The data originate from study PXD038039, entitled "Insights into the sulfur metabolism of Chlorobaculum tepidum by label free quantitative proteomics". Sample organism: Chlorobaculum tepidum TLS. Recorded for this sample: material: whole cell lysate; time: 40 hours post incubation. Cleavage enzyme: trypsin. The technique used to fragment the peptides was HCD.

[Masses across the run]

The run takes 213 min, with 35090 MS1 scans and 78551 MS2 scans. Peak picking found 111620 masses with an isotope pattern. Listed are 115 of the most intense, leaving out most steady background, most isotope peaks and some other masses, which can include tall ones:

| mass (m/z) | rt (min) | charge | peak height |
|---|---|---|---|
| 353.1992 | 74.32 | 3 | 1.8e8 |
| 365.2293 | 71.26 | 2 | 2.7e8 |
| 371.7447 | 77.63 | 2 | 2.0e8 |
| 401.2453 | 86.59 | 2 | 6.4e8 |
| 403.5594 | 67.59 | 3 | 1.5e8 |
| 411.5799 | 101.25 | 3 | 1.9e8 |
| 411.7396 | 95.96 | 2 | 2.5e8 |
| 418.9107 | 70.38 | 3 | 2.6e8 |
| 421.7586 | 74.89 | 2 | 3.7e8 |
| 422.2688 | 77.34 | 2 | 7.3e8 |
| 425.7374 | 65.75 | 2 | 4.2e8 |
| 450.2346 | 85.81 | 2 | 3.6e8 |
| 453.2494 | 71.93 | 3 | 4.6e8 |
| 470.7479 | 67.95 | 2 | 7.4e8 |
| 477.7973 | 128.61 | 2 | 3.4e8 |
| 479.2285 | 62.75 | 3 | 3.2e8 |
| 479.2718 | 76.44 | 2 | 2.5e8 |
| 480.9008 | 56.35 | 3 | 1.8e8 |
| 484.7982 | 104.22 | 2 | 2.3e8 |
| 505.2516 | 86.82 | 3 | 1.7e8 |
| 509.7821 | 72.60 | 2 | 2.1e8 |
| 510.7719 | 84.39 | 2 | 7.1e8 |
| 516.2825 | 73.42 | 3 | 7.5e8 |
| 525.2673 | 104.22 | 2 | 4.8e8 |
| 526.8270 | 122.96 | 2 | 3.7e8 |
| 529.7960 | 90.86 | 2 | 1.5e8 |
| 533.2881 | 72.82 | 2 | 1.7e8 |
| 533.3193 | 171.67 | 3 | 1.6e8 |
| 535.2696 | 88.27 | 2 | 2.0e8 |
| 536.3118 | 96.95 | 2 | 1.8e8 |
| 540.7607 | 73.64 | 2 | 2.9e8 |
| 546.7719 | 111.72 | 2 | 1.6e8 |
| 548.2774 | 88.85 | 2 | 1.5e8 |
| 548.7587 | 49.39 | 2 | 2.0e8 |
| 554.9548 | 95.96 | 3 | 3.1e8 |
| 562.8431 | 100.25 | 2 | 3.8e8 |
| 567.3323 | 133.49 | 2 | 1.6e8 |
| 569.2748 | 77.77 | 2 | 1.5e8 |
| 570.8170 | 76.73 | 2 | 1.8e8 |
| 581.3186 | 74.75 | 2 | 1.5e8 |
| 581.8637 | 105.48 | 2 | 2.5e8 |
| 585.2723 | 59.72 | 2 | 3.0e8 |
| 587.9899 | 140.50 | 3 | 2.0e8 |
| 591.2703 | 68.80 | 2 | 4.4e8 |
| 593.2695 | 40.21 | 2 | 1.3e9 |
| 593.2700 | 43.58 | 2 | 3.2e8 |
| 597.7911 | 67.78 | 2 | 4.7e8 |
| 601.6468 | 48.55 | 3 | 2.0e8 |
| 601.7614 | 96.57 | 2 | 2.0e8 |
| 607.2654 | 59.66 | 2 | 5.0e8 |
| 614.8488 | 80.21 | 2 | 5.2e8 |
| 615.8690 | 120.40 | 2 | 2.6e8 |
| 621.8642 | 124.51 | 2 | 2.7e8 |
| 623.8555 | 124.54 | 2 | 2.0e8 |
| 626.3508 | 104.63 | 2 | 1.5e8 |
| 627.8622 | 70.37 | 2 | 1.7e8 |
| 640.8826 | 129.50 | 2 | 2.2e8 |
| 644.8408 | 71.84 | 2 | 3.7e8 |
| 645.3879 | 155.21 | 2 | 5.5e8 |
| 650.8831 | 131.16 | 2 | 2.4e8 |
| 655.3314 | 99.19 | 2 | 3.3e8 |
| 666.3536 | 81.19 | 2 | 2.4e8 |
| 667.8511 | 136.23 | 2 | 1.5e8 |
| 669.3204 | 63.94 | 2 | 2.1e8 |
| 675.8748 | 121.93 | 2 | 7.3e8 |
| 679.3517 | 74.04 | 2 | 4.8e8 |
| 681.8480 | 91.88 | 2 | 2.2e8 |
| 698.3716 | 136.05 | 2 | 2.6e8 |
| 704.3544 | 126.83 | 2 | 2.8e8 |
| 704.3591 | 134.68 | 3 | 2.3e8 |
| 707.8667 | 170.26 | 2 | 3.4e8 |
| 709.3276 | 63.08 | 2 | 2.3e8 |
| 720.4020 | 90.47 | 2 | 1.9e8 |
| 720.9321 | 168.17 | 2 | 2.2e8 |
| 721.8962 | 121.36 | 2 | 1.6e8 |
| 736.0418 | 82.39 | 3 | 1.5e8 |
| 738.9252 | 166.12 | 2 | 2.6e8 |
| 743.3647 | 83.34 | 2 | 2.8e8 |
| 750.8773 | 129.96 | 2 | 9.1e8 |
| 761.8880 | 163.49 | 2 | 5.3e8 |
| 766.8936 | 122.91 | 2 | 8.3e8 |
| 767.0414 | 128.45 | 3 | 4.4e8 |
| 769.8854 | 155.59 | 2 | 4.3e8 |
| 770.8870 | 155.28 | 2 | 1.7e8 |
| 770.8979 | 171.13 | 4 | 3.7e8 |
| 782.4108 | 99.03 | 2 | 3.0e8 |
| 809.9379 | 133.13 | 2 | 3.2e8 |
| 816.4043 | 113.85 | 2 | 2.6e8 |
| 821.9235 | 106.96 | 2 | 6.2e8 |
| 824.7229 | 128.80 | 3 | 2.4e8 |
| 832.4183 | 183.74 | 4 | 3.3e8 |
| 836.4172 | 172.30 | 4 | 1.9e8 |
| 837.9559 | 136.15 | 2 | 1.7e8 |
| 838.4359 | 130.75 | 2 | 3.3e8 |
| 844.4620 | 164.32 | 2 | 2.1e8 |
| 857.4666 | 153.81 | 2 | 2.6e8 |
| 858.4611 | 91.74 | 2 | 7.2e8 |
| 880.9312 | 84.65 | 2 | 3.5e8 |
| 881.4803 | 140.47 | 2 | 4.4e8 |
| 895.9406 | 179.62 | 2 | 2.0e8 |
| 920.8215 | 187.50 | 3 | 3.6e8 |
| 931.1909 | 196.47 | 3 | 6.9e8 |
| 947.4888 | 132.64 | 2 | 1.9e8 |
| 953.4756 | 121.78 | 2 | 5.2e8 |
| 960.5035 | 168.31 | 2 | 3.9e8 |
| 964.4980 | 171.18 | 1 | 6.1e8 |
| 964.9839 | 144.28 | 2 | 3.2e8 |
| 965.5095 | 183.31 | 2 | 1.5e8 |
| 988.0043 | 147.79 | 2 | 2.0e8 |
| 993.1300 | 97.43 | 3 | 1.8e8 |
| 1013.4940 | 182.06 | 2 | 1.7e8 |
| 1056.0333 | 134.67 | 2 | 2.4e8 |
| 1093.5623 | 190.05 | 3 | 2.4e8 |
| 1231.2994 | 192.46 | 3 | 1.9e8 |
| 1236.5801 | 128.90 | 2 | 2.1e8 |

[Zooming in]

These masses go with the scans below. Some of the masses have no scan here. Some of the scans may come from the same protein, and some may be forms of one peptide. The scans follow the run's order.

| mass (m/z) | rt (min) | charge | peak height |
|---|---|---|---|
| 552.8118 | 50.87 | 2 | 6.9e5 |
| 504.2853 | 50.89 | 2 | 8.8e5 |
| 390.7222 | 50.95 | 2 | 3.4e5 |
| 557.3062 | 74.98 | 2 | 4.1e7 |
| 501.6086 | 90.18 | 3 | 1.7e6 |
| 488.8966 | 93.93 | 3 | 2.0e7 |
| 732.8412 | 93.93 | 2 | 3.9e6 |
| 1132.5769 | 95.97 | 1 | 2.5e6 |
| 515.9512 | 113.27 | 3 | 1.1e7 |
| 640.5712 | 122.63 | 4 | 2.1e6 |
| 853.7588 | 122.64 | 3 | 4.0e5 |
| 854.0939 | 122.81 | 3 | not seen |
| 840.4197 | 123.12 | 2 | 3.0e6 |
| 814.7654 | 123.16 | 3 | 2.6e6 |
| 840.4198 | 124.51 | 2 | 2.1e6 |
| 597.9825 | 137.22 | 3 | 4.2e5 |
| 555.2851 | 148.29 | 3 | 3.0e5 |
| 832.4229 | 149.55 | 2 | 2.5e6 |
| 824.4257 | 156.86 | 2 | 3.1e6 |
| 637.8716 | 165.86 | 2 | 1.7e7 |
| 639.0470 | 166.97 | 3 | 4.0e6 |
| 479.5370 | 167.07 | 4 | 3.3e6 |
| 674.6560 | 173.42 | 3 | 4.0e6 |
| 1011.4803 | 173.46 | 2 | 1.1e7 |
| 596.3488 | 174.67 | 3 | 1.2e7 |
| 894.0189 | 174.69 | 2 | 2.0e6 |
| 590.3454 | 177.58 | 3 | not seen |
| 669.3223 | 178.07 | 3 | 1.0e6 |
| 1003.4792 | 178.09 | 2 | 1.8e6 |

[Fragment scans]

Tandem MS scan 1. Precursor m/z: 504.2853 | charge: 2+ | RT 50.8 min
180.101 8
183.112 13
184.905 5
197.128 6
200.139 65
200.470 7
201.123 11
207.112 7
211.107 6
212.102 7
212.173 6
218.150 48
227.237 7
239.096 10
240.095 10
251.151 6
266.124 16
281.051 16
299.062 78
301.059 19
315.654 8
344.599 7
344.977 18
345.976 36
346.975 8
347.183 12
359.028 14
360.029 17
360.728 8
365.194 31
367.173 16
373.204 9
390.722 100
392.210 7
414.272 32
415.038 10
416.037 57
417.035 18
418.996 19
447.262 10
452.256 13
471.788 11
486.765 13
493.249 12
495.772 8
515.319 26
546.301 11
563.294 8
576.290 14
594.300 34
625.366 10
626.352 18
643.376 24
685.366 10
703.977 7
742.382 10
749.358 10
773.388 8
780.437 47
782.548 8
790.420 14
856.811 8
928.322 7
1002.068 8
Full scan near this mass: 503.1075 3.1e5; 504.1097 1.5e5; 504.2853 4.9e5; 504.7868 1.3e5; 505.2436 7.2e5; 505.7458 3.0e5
Possible identities:
1. NLHQTPVAK, probability 99%
Marked peaks: 197.128 PV internal | 200.139 a2 | 201.123 y2-NH3 | 211.107 b2-NH3 | 218.150 y2 | 251.151 LH internal | 266.124 HQ internal | 347.183 b3-H2O | 365.194 b3 | 367.173 HQT internal | 390.722 y7(2+) | 414.272 y4 | 447.262 y8(2+) | 493.249 b4 | 495.772 p-NH3(2+) | 515.319 y5 | 576.290 b5-H2O | 594.300 b5 | 625.366 y6-H2O | 626.352 y6-NH3 | 643.376 y6 | 773.388 b7-NH3 | 780.437 y7 | 790.420 b7

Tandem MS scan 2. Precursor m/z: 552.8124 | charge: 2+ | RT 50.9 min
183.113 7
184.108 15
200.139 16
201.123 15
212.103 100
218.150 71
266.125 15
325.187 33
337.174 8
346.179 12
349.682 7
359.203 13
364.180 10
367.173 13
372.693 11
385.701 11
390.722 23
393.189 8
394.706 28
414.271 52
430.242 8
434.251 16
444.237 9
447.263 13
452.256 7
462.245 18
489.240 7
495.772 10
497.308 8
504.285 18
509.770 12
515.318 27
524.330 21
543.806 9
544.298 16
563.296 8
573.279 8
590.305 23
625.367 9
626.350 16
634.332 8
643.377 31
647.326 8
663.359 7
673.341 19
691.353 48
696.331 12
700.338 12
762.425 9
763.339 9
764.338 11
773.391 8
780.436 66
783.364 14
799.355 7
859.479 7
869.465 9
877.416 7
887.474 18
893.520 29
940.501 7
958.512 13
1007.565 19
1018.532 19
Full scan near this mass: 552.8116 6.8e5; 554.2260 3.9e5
Against scan 1, this peptide measures about 97.05 Da heavier. The two peak together, so the shorter may have broken off the longer in the ion source. Shared peaks include scan 1's y2, y4, y5, y6, y7, y7(2+) and y8(2+). Shifted by that mass: that scan's b3 to 462.245 (b4 here), b4 to 590.305 (b5 here), b5 to 691.353 (b6 here), b7 to 887.474 (b8 here).
Possible identities:
1. PNLHQTPVAK, probability 99%
Marked peaks: 184.108 a2 | 200.139 y2-H2O | 201.123 y2-NH3 | 212.103 b2 | 218.150 y2 | 266.125 HQ internal | 325.187 b3 | 337.174 b6-H2O(2+) | 346.179 b6(2+) | 367.173 HQT internal | 385.701 b7-H2O(2+) | 390.722 y7(2+) | 394.706 b7(2+) | 414.271 y4 | 434.251 a4 | 444.237 b8(2+) | 447.263 y8(2+) | 462.245 b4 | 495.772 y9-NH3(2+) | 497.308 y5-H2O | 504.285 y9(2+) | 515.318 y5 | 543.806 p-H2O(2+) | 544.298 p-NH3(2+) | 573.279 b5-NH3 | 590.305 b5 | 625.367 y6-H2O | 626.350 y6-NH3 | 643.377 y6 | 663.359 a6 | 673.341 b6-H2O | 691.353 b6 | 762.425 y7-H2O | 780.436 y7 | 859.479 a8 | 869.465 b8-H2O | 887.474 b8 | 893.520 y8 | 940.501 b9-H2O | 958.512 b9 | 1007.565 y9

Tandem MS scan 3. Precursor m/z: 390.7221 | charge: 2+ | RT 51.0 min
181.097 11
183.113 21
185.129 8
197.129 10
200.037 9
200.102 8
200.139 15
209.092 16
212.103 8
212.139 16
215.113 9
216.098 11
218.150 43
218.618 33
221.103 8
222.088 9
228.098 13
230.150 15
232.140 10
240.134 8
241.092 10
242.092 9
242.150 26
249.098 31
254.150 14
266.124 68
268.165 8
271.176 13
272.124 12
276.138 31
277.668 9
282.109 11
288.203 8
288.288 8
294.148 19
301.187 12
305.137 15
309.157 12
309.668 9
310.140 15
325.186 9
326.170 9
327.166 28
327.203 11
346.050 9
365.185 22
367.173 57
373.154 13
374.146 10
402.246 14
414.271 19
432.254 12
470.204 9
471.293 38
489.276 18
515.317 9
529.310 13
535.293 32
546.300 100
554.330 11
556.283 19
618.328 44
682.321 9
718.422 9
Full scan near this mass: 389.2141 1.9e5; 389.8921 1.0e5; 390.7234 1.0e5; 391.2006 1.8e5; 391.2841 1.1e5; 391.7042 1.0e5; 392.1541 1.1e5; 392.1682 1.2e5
Against scan 1, this peptide measures about 227.13 Da lighter. Recurring here: that scan's y2, y4 and y5. Moved by the same mass: scan 1's b4 to 266.124 (b2 here), b5 to 367.173 (b3 here).
Possible identities:
1. HQTPVAK, probability 70%
Marked peaks: 200.139 y2-H2O | 218.150 y2 | 249.098 b2-NH3 | 266.124 b2 | 268.165 PVA internal | 309.157 b6-NH3(2+) | 327.166 QTP internal | 367.173 b3 | 414.271 y4 | 515.317 y5

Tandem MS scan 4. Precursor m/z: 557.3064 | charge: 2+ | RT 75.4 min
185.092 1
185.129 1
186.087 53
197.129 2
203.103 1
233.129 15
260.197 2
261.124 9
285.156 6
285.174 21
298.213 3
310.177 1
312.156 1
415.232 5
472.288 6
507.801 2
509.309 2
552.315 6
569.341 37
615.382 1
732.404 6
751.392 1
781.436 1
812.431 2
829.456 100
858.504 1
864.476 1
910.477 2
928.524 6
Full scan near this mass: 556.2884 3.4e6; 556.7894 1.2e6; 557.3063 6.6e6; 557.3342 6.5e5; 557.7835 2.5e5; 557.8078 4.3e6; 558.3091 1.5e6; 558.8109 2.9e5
Possible identities:
1. GQVPYPPVTR, probability 99%
Marked peaks: 186.087 b2 | 197.129 VP internal | 233.129 PY-CO internal | 261.124 PY internal | 285.156 b3 | 285.174 y5(2+) | 415.232 y7(2+) | 472.288 y4 | 552.315 y5-NH3 | 569.341 y5 | 732.404 y6 | 812.431 y7-NH3 | 829.456 y7 | 928.524 y8

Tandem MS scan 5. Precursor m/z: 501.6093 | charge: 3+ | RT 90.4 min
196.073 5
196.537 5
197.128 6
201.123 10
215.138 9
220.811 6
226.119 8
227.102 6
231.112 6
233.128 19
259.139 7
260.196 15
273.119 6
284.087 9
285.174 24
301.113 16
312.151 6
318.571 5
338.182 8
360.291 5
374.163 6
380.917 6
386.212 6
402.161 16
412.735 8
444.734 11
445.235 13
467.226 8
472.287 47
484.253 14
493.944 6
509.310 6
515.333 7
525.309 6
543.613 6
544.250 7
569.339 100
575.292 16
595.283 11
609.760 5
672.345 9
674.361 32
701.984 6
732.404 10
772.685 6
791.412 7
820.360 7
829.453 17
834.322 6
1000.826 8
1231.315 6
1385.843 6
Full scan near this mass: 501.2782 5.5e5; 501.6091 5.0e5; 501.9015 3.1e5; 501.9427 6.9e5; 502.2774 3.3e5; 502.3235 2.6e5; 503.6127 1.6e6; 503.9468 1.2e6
Against scan 4, this peptide measures about 389.21 Da heavier. Recurring here: scan 4's y4, y5, y5(2+), y6 and y7. Shifted by that mass: scan 4's b2 to 575.292 (b5 here), b3 to 674.361 (b6 here).
Possible identities:
1. NFKGQVPYPPVTR, probability 90%
Marked peaks: 197.128 VP internal | 201.123 VT internal | 259.139 y2-NH3 | 285.174 y5(2+) | 386.212 b7(2+) | 472.287 y4 | 569.339 y5 | 575.292 b5 | 674.361 b6 | 732.404 y6 | 829.453 y7

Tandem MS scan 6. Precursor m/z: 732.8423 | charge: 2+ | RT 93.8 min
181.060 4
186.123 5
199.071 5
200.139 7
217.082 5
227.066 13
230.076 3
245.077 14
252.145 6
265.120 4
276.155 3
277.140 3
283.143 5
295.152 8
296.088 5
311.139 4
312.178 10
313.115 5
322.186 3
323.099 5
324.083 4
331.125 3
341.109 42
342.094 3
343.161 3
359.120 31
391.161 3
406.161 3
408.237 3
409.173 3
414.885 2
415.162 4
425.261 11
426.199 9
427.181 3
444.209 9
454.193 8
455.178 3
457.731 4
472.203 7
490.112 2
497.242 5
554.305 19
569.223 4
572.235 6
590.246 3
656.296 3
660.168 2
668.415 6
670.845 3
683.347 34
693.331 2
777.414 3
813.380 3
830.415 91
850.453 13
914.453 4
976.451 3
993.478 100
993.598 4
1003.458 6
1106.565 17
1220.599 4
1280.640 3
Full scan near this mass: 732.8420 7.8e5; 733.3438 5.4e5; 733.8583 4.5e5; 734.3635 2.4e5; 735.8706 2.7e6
Possible identities:
1. EDNLYFEEIHR, probability 99%
Marked peaks: 217.082 a2 | 227.066 b2-H2O | 230.076 DN internal | 245.077 b2 | 283.143 YF-CO internal | 295.152 y2-NH3 | 311.139 YF internal | 312.178 y2 | 331.125 a3 | 341.109 b3-H2O | 342.094 b3-NH3 | 343.161 DNL internal | 359.120 b3 | 406.161 FEE internal | 408.237 y3-NH3 | 425.261 y3 | 444.209 a4 | 454.193 b4-H2O | 455.178 b4-NH3 | 472.203 b4 | 497.242 y7(2+) | 554.305 y4 | 569.223 YFEE internal | 683.347 y5 | 830.415 y6 | 976.451 y7-NH3 | 993.478 y7 | 1106.565 y8 | 1220.599 y9

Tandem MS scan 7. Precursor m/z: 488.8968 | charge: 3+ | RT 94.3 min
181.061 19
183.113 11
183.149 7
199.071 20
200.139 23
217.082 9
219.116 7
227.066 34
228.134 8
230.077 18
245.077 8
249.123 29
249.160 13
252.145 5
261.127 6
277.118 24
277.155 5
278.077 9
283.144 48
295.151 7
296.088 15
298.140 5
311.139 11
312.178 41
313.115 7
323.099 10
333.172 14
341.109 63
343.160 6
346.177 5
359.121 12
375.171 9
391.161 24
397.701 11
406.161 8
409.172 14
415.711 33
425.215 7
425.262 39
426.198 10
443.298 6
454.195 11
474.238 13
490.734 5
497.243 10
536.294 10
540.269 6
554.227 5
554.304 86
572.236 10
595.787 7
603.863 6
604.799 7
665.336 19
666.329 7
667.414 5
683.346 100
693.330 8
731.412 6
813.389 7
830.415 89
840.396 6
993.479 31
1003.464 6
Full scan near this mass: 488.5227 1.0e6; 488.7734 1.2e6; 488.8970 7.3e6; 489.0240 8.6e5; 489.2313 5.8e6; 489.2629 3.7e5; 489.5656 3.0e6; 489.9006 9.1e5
The same neutral mass as scan 6, at another charge. Recurring here: scan 6's b3, y2, y3, y4, y5, y6, y7 and y7(2+).
Possible identities:
1. EDNLYFEEIHR, probability 99%
Marked peaks: 200.139 NL-CO internal | 217.082 a2 | 227.066 b2-H2O | 228.134 NL internal | 230.077 DN internal | 245.077 b2 | 249.123 FE-CO internal | 249.160 LY-CO internal | 277.118 FE internal | 277.155 LY internal | 283.144 YF-CO internal | 295.151 y2-NH3 | 311.139 YF internal | 312.178 y2 | 333.172 y5-H2O(2+) | 341.109 b3-H2O | 343.160 DNL internal | 359.121 b3 | 406.161 FEE internal | 415.711 y6(2+) | 425.262 y3 | 454.195 b4-H2O | 497.243 y7(2+) | 536.294 y4-H2O | 554.304 y4 | 665.336 y5-H2O | 683.346 y5 | 813.389 y6-NH3 | 830.415 y6 | 993.479 y7

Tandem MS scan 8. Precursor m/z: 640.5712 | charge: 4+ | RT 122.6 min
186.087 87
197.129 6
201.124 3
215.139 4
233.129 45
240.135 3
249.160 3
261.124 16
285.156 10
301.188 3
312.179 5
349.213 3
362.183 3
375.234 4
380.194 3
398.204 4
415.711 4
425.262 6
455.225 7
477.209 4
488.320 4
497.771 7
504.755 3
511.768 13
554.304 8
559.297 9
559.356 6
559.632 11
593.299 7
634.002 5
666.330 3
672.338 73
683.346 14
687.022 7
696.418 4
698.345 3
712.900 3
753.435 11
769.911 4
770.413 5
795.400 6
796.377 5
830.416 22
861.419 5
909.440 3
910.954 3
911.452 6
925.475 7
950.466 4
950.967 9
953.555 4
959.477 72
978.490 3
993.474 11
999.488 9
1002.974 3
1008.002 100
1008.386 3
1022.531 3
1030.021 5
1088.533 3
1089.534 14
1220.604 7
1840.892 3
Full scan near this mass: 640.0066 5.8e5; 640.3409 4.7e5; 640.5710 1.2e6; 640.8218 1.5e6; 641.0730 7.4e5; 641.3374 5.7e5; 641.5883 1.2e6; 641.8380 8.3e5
Compared with scan 6, the neutral mass is about 1094.59 Da heavier. Recurring here: that scan's y2, y3, y4, y5, y6, y7 and y9.
Possible identities:
1. GQVPYPPVTREDNLYFEEIHR, probability 99%
Marked peaks: 186.087 b2 | 197.129 VP internal | 201.124 VT internal | 233.129 PY-CO internal | 261.124 PY internal | 285.156 b3 | 312.179 y2 | 362.183 EIH-H2O internal | 380.194 EIH internal | 415.711 y6(2+) | 425.262 y3 | 554.304 y4 | 672.338 y16(3+) | 683.346 y5 | 698.345 PVTRED internal | 830.416 y6 | 861.419 y13(2+) | 910.954 y14(2+) | 911.452 y14(2+)+i | 950.466 y15-H2O(2+) | 950.967 y15-NH3(2+) | 959.477 y15(2+) | 993.474 y7 | 999.488 y16-NH3(2+) | 1008.002 y16(2+) | 1089.534 y17(2+) | 1220.604 y9

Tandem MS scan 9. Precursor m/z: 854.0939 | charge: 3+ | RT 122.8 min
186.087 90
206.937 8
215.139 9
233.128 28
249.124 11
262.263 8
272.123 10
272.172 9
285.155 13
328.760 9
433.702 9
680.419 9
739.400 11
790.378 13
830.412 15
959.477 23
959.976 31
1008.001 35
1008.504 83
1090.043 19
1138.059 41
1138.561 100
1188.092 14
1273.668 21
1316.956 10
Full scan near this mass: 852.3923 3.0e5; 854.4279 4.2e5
Possible identities:
1. GQVPYPPVTREDNLYFEEIHR as its M+1 isotope, probability 90%
Marked peaks: 186.087 b2 | 285.155 b3 | 830.412 y6 | 959.477 y15(2+) | 959.976 y15(2+)+i | 1008.001 y16(2+) | 1008.504 y16(2+)+i | 1138.059 y18(2+) | 1138.561 y18(2+)+i

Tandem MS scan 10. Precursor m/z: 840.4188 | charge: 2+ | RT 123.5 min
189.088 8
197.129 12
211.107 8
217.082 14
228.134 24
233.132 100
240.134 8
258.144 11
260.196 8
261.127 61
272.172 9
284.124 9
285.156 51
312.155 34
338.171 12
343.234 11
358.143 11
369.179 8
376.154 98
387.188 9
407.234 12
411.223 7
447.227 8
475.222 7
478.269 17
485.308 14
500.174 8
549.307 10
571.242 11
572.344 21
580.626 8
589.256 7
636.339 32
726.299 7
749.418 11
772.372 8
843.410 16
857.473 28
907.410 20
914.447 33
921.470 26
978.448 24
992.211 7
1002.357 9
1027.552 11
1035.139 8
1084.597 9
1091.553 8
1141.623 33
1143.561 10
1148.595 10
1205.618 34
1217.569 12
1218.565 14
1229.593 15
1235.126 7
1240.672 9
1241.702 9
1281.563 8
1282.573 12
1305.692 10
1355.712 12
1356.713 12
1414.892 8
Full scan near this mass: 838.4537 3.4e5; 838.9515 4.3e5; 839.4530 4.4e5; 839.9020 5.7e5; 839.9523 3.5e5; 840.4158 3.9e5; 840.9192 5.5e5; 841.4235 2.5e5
Possible identities:
1. M(ox)IDVGGGIGDISAAM(ox)LK, probability 99%
Marked peaks: 197.129 b2-CH4SO | 228.134 GGI internal | 233.132 a2 | 260.196 y2 | 261.127 b2 | 285.156 GGGI internal | 312.155 b3-CH4SO | 343.234 y3-CH4SO | 358.143 b3-H2O | 376.154 b3 | 387.188 DISA internal | 407.234 y3 | 411.223 b4-CH4SO | 447.227 a4 | 475.222 b4 | 478.269 y4 | 485.308 y5-CH4SO | 549.307 y5 | 572.344 y6-CH4SO | 636.339 y6 | 749.418 y7 | 857.473 y9-CH4SO | 921.470 y9 | 1084.597 y12-CH4SO | 1141.623 y13-CH4SO | 1148.595 y12 | 1205.618 y13 | 1355.712 y15-CH4SO | 1356.713 y15-CH4SO+i

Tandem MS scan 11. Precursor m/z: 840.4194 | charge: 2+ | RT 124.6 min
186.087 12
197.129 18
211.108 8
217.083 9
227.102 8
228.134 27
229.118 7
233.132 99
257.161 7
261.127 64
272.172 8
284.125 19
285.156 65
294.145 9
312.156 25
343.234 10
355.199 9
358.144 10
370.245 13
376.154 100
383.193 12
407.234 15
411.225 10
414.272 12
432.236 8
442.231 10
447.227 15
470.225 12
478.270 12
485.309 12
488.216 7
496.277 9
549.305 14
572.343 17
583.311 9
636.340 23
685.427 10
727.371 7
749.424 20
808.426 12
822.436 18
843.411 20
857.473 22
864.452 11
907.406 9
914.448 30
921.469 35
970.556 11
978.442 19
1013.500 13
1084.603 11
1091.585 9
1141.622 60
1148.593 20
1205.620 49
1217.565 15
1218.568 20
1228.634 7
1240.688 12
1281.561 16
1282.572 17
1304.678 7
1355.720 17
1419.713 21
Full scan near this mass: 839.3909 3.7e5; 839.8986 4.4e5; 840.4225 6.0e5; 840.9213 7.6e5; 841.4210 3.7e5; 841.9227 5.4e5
Same precursor as scan 10. The peaks in common include scan 10's y3, y4, y5, y6, y7, y9, y12 and y13.
Possible identities:
1. M(ox)IDVGGGIGDISAAM(ox)LK, probability 99%
Marked peaks: 197.129 b2-CH4SO | 228.134 GGI internal | 229.118 ID internal | 233.132 a2 | 261.127 b2 | 285.156 GGGI internal | 312.156 b3-CH4SO | 343.234 y3-CH4SO | 358.144 b3-H2O | 376.154 b3 | 407.234 y3 | 411.225 b4-CH4SO | 414.272 y4-CH4SO | 478.270 y4 | 485.309 y5-CH4SO | 549.305 y5 | 572.343 y6-CH4SO | 636.340 y6 | 685.427 y7-CH4SO | 749.424 y7 | 808.426 p-CH4SO(2+) | 857.473 y9-CH4SO | 864.452 y8 | 921.469 y9 | 970.556 y10-CH4SO | 1084.603 y12-CH4SO | 1091.585 y11 | 1141.622 y13-CH4SO | 1148.593 y12 | 1205.620 y13 | 1240.688 y14-CH4SO | 1304.678 y14 | 1355.720 y15-CH4SO | 1419.713 y15

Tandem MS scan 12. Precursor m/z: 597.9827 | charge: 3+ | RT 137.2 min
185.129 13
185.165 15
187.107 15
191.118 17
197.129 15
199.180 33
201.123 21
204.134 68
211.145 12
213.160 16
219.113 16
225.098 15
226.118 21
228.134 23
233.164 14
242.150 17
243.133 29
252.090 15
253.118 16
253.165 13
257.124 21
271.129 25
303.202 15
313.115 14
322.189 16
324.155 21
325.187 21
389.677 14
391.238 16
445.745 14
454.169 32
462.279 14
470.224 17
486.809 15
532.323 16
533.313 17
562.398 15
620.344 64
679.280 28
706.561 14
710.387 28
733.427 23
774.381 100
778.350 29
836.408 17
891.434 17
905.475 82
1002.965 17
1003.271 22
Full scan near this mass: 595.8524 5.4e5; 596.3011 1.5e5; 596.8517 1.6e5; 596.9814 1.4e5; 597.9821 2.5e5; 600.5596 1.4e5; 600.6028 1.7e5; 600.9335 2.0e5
Possible identities:
1. KM(ox)IDVGGGIGDISAAMLK, probability 90%
Marked peaks: 228.134 GGI internal | 391.238 y3 | 462.279 y4 | 533.313 y5 | 620.344 y6 | 710.387 b8-CH4SO | 733.427 y7 | 774.381 b8 | 905.475 y9

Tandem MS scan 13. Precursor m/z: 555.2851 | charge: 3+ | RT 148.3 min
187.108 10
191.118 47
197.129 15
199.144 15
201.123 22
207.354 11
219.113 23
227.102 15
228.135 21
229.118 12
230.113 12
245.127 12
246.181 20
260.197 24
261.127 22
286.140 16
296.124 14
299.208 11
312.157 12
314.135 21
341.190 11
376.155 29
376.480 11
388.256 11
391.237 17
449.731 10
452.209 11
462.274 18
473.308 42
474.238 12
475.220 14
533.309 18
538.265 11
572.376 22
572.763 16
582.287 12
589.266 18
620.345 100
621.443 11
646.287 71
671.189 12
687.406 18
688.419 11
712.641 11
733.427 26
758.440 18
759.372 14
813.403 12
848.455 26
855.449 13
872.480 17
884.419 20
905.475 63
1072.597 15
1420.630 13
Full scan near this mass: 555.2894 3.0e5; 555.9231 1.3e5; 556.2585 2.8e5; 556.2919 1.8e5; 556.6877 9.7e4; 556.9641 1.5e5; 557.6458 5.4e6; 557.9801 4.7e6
Compared with scan 10, this peptide measures about 15.99 Da lighter. Shared peaks include that scan's b2, b3, b4 and y2. Moved by the same mass: scan 10's y3 to 391.237, y4 to 462.274, y5 to 533.309, y6 to 620.345, y7 to 733.427.
Possible identities:
1. M(ox)IDVGGGIGDISAAMLK, probability 99%
Marked peaks: 197.129 b2-CH4SO | 201.123 IS internal | 228.135 GGI internal | 229.118 ID internal | 230.113 SAA internal | 260.197 y2 | 261.127 b2 | 286.140 IGD internal | 312.157 b3-CH4SO | 376.155 b3 | 391.237 y3 | 462.274 y4 | 475.220 b4 | 533.309 y5 | 582.287 b7-CH4SO | 589.266 b6 | 620.345 y6 | 646.287 b7 | 733.427 y7 | 759.372 b8 | 848.455 y8 | 905.475 y9

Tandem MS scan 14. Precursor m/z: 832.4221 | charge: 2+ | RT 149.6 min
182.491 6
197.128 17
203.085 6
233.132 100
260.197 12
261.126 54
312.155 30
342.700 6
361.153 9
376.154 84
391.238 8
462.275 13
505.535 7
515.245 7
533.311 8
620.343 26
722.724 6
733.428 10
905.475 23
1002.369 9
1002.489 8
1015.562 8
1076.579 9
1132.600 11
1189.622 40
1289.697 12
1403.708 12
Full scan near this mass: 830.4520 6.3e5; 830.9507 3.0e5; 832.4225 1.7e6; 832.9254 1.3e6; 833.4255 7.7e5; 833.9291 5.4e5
Same neutral mass as scan 13, in a different charge state. Recurring here: scan 13's b3, y2, y3, y4, y5, y6, y7 and y9.
Possible identities:
1. M(ox)IDVGGGIGDISAAMLK, probability 99%
Marked peaks: 197.128 b2-CH4SO | 203.085 AM internal | 233.132 a2 | 260.197 y2 | 261.126 b2 | 312.155 b3-CH4SO | 361.153 SAAM internal | 376.154 b3 | 391.238 y3 | 462.275 y4 | 533.311 y5 | 620.343 y6 | 733.428 y7 | 905.475 y9 | 1132.600 y12 | 1189.622 y13 | 1403.708 y15

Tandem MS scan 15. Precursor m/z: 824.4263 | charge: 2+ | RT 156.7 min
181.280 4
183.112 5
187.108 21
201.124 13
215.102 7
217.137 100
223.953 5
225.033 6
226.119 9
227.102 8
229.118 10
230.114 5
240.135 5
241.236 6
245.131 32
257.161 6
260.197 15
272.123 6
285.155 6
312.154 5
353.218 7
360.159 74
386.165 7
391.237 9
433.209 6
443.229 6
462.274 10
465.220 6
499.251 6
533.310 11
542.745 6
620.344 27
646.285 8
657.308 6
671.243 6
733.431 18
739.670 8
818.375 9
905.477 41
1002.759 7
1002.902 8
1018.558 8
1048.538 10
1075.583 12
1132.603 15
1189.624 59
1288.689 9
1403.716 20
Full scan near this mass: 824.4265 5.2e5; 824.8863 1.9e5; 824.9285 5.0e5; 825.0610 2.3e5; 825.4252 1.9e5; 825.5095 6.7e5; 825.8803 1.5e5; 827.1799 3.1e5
Relative to scan 14, this peptide measures about 15.99 Da lighter. Recurring here: that scan's y4, y5, y6, y7, y9, y12, y13 and y15. Shifted by that mass: scan 14's b2 to 245.131, b3 to 360.159.
Possible identities:
1. MIDVGGGIGDISAAMLK, probability 99%
Marked peaks: 183.112 IS-H2O internal | 187.108 DV-CO internal | 201.124 IS internal | 215.102 DV internal | 217.137 a2 | 229.118 ID internal | 230.114 SAA internal | 245.131 b2 | 260.197 y2 | 272.123 DVG internal | 285.155 GGGI internal | 360.159 b3 | 391.237 y3 | 462.274 y4 | 533.310 y5 | 620.344 y6 | 733.431 y7 | 905.477 y9 | 1018.558 y10 | 1075.583 y11 | 1132.603 y12 | 1189.624 y13 | 1288.689 y14 | 1403.716 y15

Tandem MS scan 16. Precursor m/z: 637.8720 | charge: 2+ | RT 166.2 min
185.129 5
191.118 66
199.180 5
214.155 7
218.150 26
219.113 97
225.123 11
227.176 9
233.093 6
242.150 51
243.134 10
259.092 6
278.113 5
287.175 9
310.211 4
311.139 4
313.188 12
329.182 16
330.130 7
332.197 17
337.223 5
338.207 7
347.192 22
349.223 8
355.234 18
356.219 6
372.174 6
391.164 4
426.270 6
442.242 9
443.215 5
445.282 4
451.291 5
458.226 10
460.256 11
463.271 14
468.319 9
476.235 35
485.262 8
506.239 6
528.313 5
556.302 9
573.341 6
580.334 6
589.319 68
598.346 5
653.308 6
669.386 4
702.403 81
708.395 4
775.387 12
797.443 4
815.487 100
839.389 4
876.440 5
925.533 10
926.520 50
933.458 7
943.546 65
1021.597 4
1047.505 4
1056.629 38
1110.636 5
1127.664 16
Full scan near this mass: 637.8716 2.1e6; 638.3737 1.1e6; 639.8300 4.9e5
Possible identities:
1. FAIQLLLEEAK, probability 99%
Marked peaks: 185.129 AI internal | 191.118 a2 | 199.180 LL-CO internal | 214.155 IQ-CO internal | 218.150 y2 | 219.113 b2 | 225.123 LE-H2O internal | 227.176 LL internal | 242.150 IQ internal | 243.134 LE internal | 259.092 EE internal | 313.188 AIQ internal | 329.182 y3-H2O | 330.130 EEA internal | 332.197 b3 | 338.207 LLE-H2O internal | 347.192 y3 | 355.234 IQL internal | 356.219 LLE internal | 372.174 LEE internal | 426.270 AIQL internal | 442.242 b4-H2O | 443.215 LEEA internal | 458.226 y4-H2O | 460.256 b4 | 463.271 y8-H2O(2+) | 468.319 IQLL internal | 476.235 y4 | 485.262 LLEE internal | 573.341 b5 | 589.319 y5 | 702.403 y6 | 815.487 y7 | 925.533 y8-H2O | 926.520 y8-NH3 | 943.546 y8 | 1056.629 y9 | 1127.664 y10

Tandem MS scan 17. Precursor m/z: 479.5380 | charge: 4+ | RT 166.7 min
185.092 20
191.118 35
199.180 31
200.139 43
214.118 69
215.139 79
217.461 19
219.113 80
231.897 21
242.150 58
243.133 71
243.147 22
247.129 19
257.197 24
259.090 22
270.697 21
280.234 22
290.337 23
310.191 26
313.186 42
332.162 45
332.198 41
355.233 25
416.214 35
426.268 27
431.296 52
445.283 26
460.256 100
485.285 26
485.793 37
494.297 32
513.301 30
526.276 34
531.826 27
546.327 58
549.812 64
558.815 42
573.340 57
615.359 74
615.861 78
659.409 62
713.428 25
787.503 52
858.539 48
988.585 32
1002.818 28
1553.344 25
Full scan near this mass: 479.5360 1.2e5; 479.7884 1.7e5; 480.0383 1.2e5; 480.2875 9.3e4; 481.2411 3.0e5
Against scan 16, this peptide measures about 640.39 Da heavier. Recurring here: scan 16's b2, b3, b4 and b5. Moved by the same mass: that scan's y2 to 858.539 (y8 here).
Possible identities:
1. FAIQLLLEEAKLDGVKK, probability 99%
Marked peaks: 191.118 a2 | 200.139 AK internal | 215.139 LE-CO internal | 219.113 b2 | 242.150 IQ internal | 243.133 LE internal | 257.197 y2-H2O | 259.090 EE internal | 313.186 AIQ internal | 332.198 b3 | 355.233 IQL internal | 426.268 AIQL internal | 431.296 y4 | 460.256 b4 | 485.285 y9-H2O(2+) | 494.297 y9(2+) | 546.327 y5 | 549.812 y10-H2O(2+) | 558.815 y10(2+) | 573.340 b5 | 615.359 y11(2+) | 615.861 y11(2+)+i | 659.409 y6 | 787.503 y7 | 858.539 y8

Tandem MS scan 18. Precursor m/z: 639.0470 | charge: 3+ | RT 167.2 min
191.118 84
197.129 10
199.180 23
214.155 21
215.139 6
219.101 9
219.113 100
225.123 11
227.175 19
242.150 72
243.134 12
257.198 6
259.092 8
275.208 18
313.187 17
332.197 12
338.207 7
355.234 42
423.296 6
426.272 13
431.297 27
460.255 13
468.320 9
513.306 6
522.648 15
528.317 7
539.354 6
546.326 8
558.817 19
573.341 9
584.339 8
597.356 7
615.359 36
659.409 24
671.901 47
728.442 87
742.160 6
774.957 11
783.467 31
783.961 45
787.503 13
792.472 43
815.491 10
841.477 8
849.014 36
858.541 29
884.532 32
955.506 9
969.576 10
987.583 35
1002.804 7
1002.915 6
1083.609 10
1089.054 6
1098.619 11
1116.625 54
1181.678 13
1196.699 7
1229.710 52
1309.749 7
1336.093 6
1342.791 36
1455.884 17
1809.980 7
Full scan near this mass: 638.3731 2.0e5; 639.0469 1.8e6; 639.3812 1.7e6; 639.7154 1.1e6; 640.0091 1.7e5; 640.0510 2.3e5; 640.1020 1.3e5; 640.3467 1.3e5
The same neutral mass as scan 17, at another charge. Recurring here: that scan's b5, y4, y5, y6, y7, y8, y10(2+) and y11(2+).
Possible identities:
1. FAIQLLLEEAKLDGVKK, probability 99%
Marked peaks: 191.118 a2 | 199.180 LL-CO internal | 214.155 IQ-CO internal | 215.139 LE-CO internal | 219.113 b2 | 225.123 LE-H2O internal | 227.175 LL internal | 242.150 IQ internal | 243.134 LE internal | 257.198 y2-H2O | 259.092 EE internal | 275.208 y2 | 313.187 AIQ internal | 332.197 b3 | 355.234 IQL internal | 426.272 AIQL internal | 431.297 y4 | 460.255 b4 | 468.320 IQLL internal | 528.317 y5-H2O | 546.326 y5 | 558.817 y10(2+) | 573.341 b5 | 615.359 y11(2+) | 659.409 y6 | 671.901 y12(2+) | 728.442 y13(2+) | 783.467 y14-H2O(2+) | 783.961 y14-NH3(2+) | 787.503 y7 | 792.472 y14(2+) | 849.014 y15(2+) | 858.541 y8 | 884.532 y16(2+) | 969.576 y9-H2O | 987.583 y9 | 1098.619 y10-H2O | 1116.625 y10 | 1229.710 y11 | 1342.791 y12 | 1455.884 y13

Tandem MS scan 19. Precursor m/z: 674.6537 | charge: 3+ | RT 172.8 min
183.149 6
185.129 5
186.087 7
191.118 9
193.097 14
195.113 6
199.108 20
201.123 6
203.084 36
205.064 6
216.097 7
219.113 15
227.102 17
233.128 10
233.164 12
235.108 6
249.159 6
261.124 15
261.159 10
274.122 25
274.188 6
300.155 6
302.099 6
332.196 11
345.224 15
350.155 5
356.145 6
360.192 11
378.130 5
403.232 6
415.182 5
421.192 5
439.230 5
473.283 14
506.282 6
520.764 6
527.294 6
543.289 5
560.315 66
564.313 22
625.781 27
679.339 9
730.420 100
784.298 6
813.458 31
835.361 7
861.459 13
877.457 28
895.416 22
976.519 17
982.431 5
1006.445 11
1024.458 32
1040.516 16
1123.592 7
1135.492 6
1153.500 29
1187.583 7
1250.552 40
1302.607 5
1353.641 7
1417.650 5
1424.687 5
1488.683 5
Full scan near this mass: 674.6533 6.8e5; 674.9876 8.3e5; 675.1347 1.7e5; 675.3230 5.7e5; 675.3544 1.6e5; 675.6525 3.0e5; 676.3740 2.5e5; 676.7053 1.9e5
Possible identities:
1. AMAFLADDFYM(ox)GLSQAVR, probability 99%
Marked peaks: 185.129 LA internal | 191.118 AF-CO internal | 201.123 LS internal | 203.084 b2 | 205.064 M(ox)G internal | 216.097 SQ internal | 219.113 AF internal | 233.164 FL-CO internal | 261.159 FL internal | 274.122 b3 | 274.188 y2 | 300.155 LAD internal | 302.099 ADD internal | 332.196 AFL internal | 345.224 y3 | 350.155 MAF internal | 378.130 DDF internal | 403.232 AFLA internal | 415.182 LADD internal | 421.192 b4 | 439.230 y8(2+) | 473.283 y4 | 520.764 y9(2+) | 543.289 y5-NH3 | 560.315 y5 | 730.420 y7 | 813.458 y8-CH4SO | 835.361 b8 | 877.457 y8 | 976.519 y9-CH4SO | 982.431 b9 | 1040.516 y9 | 1123.592 y10-CH4SO | 1187.583 y10 | 1302.607 y11 | 1353.641 y12-CH4SO | 1417.650 y12 | 1424.687 y13-CH4SO | 1488.683 y13

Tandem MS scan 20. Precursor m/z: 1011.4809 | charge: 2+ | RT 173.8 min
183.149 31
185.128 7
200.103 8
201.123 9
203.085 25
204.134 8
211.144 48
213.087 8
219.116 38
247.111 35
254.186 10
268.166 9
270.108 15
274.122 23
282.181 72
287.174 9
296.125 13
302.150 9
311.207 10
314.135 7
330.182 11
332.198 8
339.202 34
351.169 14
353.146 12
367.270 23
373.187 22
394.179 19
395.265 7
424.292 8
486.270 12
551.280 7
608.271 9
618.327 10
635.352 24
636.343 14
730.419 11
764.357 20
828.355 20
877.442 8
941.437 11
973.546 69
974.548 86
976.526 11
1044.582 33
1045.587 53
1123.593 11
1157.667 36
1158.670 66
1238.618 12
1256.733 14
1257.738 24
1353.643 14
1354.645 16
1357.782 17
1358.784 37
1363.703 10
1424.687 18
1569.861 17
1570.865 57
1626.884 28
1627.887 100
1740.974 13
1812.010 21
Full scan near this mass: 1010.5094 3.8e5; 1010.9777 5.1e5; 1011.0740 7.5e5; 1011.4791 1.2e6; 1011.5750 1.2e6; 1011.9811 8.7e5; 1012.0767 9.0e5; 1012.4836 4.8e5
The same neutral mass as scan 19, at another charge. Recurring here: scan 19's b2, b3, y7 and y8.
Possible identities:
1. AMAFLADDFYM(ox)GLSQAVR, probability 60%
Marked peaks: 203.085 b2 | 274.122 b3 | 730.419 y7 | 877.442 y8 | 976.526 y9-CH4SO | 1123.593 y10-CH4SO | 1238.618 y11-CH4SO | 1353.643 y12-CH4SO | 1354.645 y12-CH4SO+i | 1424.687 y13-CH4SO
Likely interfering peptide: LPAIGPDTVLAPIQPYLSR, 2+, precursor 1011.08. Ions: 211.144 b2 | 282.181 b3 | 395.265 b4 | 635.352 y5 | 973.546 y8 | 1044.582 y9 | 1157.667 y10 | 1256.733 y11 | 1357.782 y12 | 1569.861 y14 | 1626.884 y15

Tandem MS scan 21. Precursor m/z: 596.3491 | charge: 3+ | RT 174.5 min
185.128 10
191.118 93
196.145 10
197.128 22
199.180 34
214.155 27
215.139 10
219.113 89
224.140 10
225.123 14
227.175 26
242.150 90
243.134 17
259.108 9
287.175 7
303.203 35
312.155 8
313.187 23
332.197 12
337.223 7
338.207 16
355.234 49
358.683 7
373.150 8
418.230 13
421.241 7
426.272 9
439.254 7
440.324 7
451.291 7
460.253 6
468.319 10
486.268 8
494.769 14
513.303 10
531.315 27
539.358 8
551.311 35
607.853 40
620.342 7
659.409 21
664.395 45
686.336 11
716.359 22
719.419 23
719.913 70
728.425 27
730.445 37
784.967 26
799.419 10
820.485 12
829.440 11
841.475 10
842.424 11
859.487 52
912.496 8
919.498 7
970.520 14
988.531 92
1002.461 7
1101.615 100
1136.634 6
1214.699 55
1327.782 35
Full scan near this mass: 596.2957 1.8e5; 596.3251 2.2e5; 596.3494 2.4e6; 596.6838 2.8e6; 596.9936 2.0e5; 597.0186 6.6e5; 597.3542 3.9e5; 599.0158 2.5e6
Against scan 18, this peptide measures about 128.09 Da lighter. Recurring here: that scan's b2, b3 and b4. Moved by the same mass: scan 18's y4 to 303.203 (y3 here), y5 to 418.230 (y4 here), y6 to 531.315 (y5 here), y7 to 659.409 (y6 here), y8 to 730.445 (y7 here).
Possible identities:
1. FAIQLLLEEAKLDGVK, probability 99%
Marked peaks: 185.128 AI internal | 191.118 a2 | 199.180 LL-CO internal | 214.155 IQ-CO internal | 215.139 LE-CO internal | 219.113 b2 | 225.123 LE-H2O internal | 227.175 LL internal | 242.150 IQ internal | 243.134 LE internal | 303.203 y3 | 313.187 AIQ internal | 332.197 b3 | 355.234 IQL internal | 418.230 y4 | 421.241 y8-H2O(2+) | 426.272 AIQL internal | 460.253 b4 | 468.319 IQLL internal | 494.769 y9(2+) | 513.303 y5-H2O | 531.315 y5 | 551.311 y10(2+) | 607.853 y11(2+) | 659.409 y6 | 664.395 y12(2+) | 719.419 y13-H2O(2+) | 719.913 y13-NH3(2+) | 728.425 y13(2+) | 730.445 y7 | 784.967 y14(2+) | 820.485 y15(2+) | 841.475 y8-H2O | 859.487 y8 | 970.520 y9-H2O | 988.531 y9 | 1101.615 y10 | 1214.699 y11 | 1327.782 y12

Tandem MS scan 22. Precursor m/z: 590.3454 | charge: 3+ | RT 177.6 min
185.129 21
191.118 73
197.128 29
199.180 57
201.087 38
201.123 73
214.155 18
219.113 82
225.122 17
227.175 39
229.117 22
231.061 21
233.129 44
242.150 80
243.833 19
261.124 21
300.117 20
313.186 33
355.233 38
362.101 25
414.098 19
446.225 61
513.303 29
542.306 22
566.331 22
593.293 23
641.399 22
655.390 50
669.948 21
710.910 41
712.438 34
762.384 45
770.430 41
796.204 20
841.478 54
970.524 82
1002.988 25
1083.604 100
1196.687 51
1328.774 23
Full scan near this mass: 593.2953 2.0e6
Compared with scan 21, this peptide measures about 18.01 Da lighter. Shared peaks include that scan's b2. Shifted by that mass: scan 21's y5 to 513.303, y6 to 641.399, y7 to 712.438, y8 to 841.478, y9 to 970.524.
Possible identities:
1. FAIQLLLEEAKLD(-h2o)GVK, probability 85%
Marked peaks: 185.129 AI internal | 191.118 a2 | 199.180 LL-CO internal | 201.087 EA internal | 214.155 IQ-CO internal | 219.113 b2 | 227.175 LL internal | 242.150 IQ internal | 313.186 AIQ internal | 355.233 IQL internal | 513.303 y5 | 542.306 y10(2+) | 641.399 y6 | 655.390 y12(2+) | 710.910 y13-NH3(2+) | 712.438 y7 | 841.478 y8 | 970.524 y9 | 1083.604 y10 | 1196.687 y11

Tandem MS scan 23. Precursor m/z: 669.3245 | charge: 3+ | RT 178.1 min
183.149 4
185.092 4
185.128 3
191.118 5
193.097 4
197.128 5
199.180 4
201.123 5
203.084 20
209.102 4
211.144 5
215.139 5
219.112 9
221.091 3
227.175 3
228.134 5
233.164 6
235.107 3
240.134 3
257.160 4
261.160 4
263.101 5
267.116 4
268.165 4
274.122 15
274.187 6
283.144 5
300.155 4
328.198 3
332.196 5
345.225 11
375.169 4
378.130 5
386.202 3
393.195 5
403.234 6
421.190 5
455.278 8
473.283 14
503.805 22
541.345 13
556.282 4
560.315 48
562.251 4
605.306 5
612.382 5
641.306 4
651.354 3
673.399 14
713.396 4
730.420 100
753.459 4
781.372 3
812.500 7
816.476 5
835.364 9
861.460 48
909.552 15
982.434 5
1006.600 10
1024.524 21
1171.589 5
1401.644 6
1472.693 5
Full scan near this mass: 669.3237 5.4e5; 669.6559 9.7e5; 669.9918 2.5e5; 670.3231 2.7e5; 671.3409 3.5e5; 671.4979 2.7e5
Relative to scan 19, this peptide measures about 15.99 Da lighter. Recurring here: that scan's b4, b8, b9, y2, y3, y4, y5 and y7. Moved by the same mass: that scan's y8 to 861.460, y9 to 1024.524, y10 to 1171.589, y12 to 1401.644, y13 to 1472.693.
Possible identities:
1. AMAFLADDFYMGLSQAVR, probability 99%
Marked peaks: 185.128 LA internal | 191.118 AF-CO internal | 201.123 LS internal | 203.084 b2 | 219.112 AF internal | 233.164 FL-CO internal | 235.107 DF-CO internal | 257.160 y2-NH3 | 261.160 FL internal | 263.101 DF internal | 274.122 b3 | 274.187 y2 | 300.155 LAD internal | 328.198 y3-NH3 | 332.196 AFL internal | 345.225 y3 | 378.130 DDF internal | 386.202 GLSQ internal | 393.195 a4 | 403.234 AFLA internal | 421.190 b4 | 473.283 y4 | 560.315 y5 | 605.306 b6 | 673.399 y6 | 713.396 y7-NH3 | 730.420 y7 | 835.364 b8 | 861.460 y8 | 982.434 b9 | 1024.524 y9 | 1171.589 y10 | 1401.644 y12 | 1472.693 y13

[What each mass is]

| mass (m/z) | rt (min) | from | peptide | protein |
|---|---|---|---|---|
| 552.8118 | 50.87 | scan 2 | PNLHQTPVAK | bchU |
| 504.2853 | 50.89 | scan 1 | NLHQTPVAK | bchU |
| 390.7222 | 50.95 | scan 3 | HQTPVAK (uncertain) | bchU, if the peptide is right |
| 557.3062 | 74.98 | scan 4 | GQVPYPPVTR | bchU |
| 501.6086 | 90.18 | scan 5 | NFKGQVPYPPVTR | bchU |
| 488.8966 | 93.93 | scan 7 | EDNLYFEEIHR | bchU |
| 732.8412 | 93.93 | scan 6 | EDNLYFEEIHR | bchU |
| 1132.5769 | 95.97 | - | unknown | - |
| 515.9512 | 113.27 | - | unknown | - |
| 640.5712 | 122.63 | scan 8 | GQVPYPPVTREDNLYFEEIHR | bchU |
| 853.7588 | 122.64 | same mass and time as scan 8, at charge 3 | GQVPYPPVTREDNLYFEEIHR | bchU |
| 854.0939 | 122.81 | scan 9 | GQVPYPPVTREDNLYFEEIHR as its M+1 isotope | bchU |
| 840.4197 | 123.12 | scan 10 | M(ox)IDVGGGIGDISAAM(ox)LK | bchU |
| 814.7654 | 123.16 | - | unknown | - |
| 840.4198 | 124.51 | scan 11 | M(ox)IDVGGGIGDISAAM(ox)LK | bchU |
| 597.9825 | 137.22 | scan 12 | KM(ox)IDVGGGIGDISAAMLK | bchU |
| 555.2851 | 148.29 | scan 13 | M(ox)IDVGGGIGDISAAMLK | bchU |
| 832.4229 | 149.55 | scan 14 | M(ox)IDVGGGIGDISAAMLK | bchU |
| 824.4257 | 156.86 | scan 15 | MIDVGGGIGDISAAMLK | bchU |
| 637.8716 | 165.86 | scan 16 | FAIQLLLEEAK | bchU |
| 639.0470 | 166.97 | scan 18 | FAIQLLLEEAKLDGVKK | bchU |
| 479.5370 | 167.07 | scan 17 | FAIQLLLEEAKLDGVKK | bchU |
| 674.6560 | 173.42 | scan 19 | AMAFLADDFYM(ox)GLSQAVR | bchU |
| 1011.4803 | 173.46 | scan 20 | AMAFLADDFYM(ox)GLSQAVR (uncertain) | bchU, if the peptide is right |
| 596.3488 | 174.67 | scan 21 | FAIQLLLEEAKLDGVK | bchU |
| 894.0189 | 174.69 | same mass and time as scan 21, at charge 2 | FAIQLLLEEAKLDGVK | bchU |
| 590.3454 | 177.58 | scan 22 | FAIQLLLEEAKLD(-h2o)GVK | bchU |
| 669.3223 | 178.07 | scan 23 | AMAFLADDFYMGLSQAVR | bchU |
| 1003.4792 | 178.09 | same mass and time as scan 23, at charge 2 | AMAFLADDFYMGLSQAVR | bchU |

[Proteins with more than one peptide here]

- Scans 1, 2, 4, 5, 6, 7, 8, 9, 10, 11, 12, 13, 14, 15, 16, 17, 18, 19, 21, 22 and 23: 12 peptides of Bacteriochlorophyllide d C-20 methyltransferase (bchU, Q8KGE0). These scans cover residues 97-124, 128-151 and 156-189 of its 338 residues. Scans 3 and 20 may belong here too.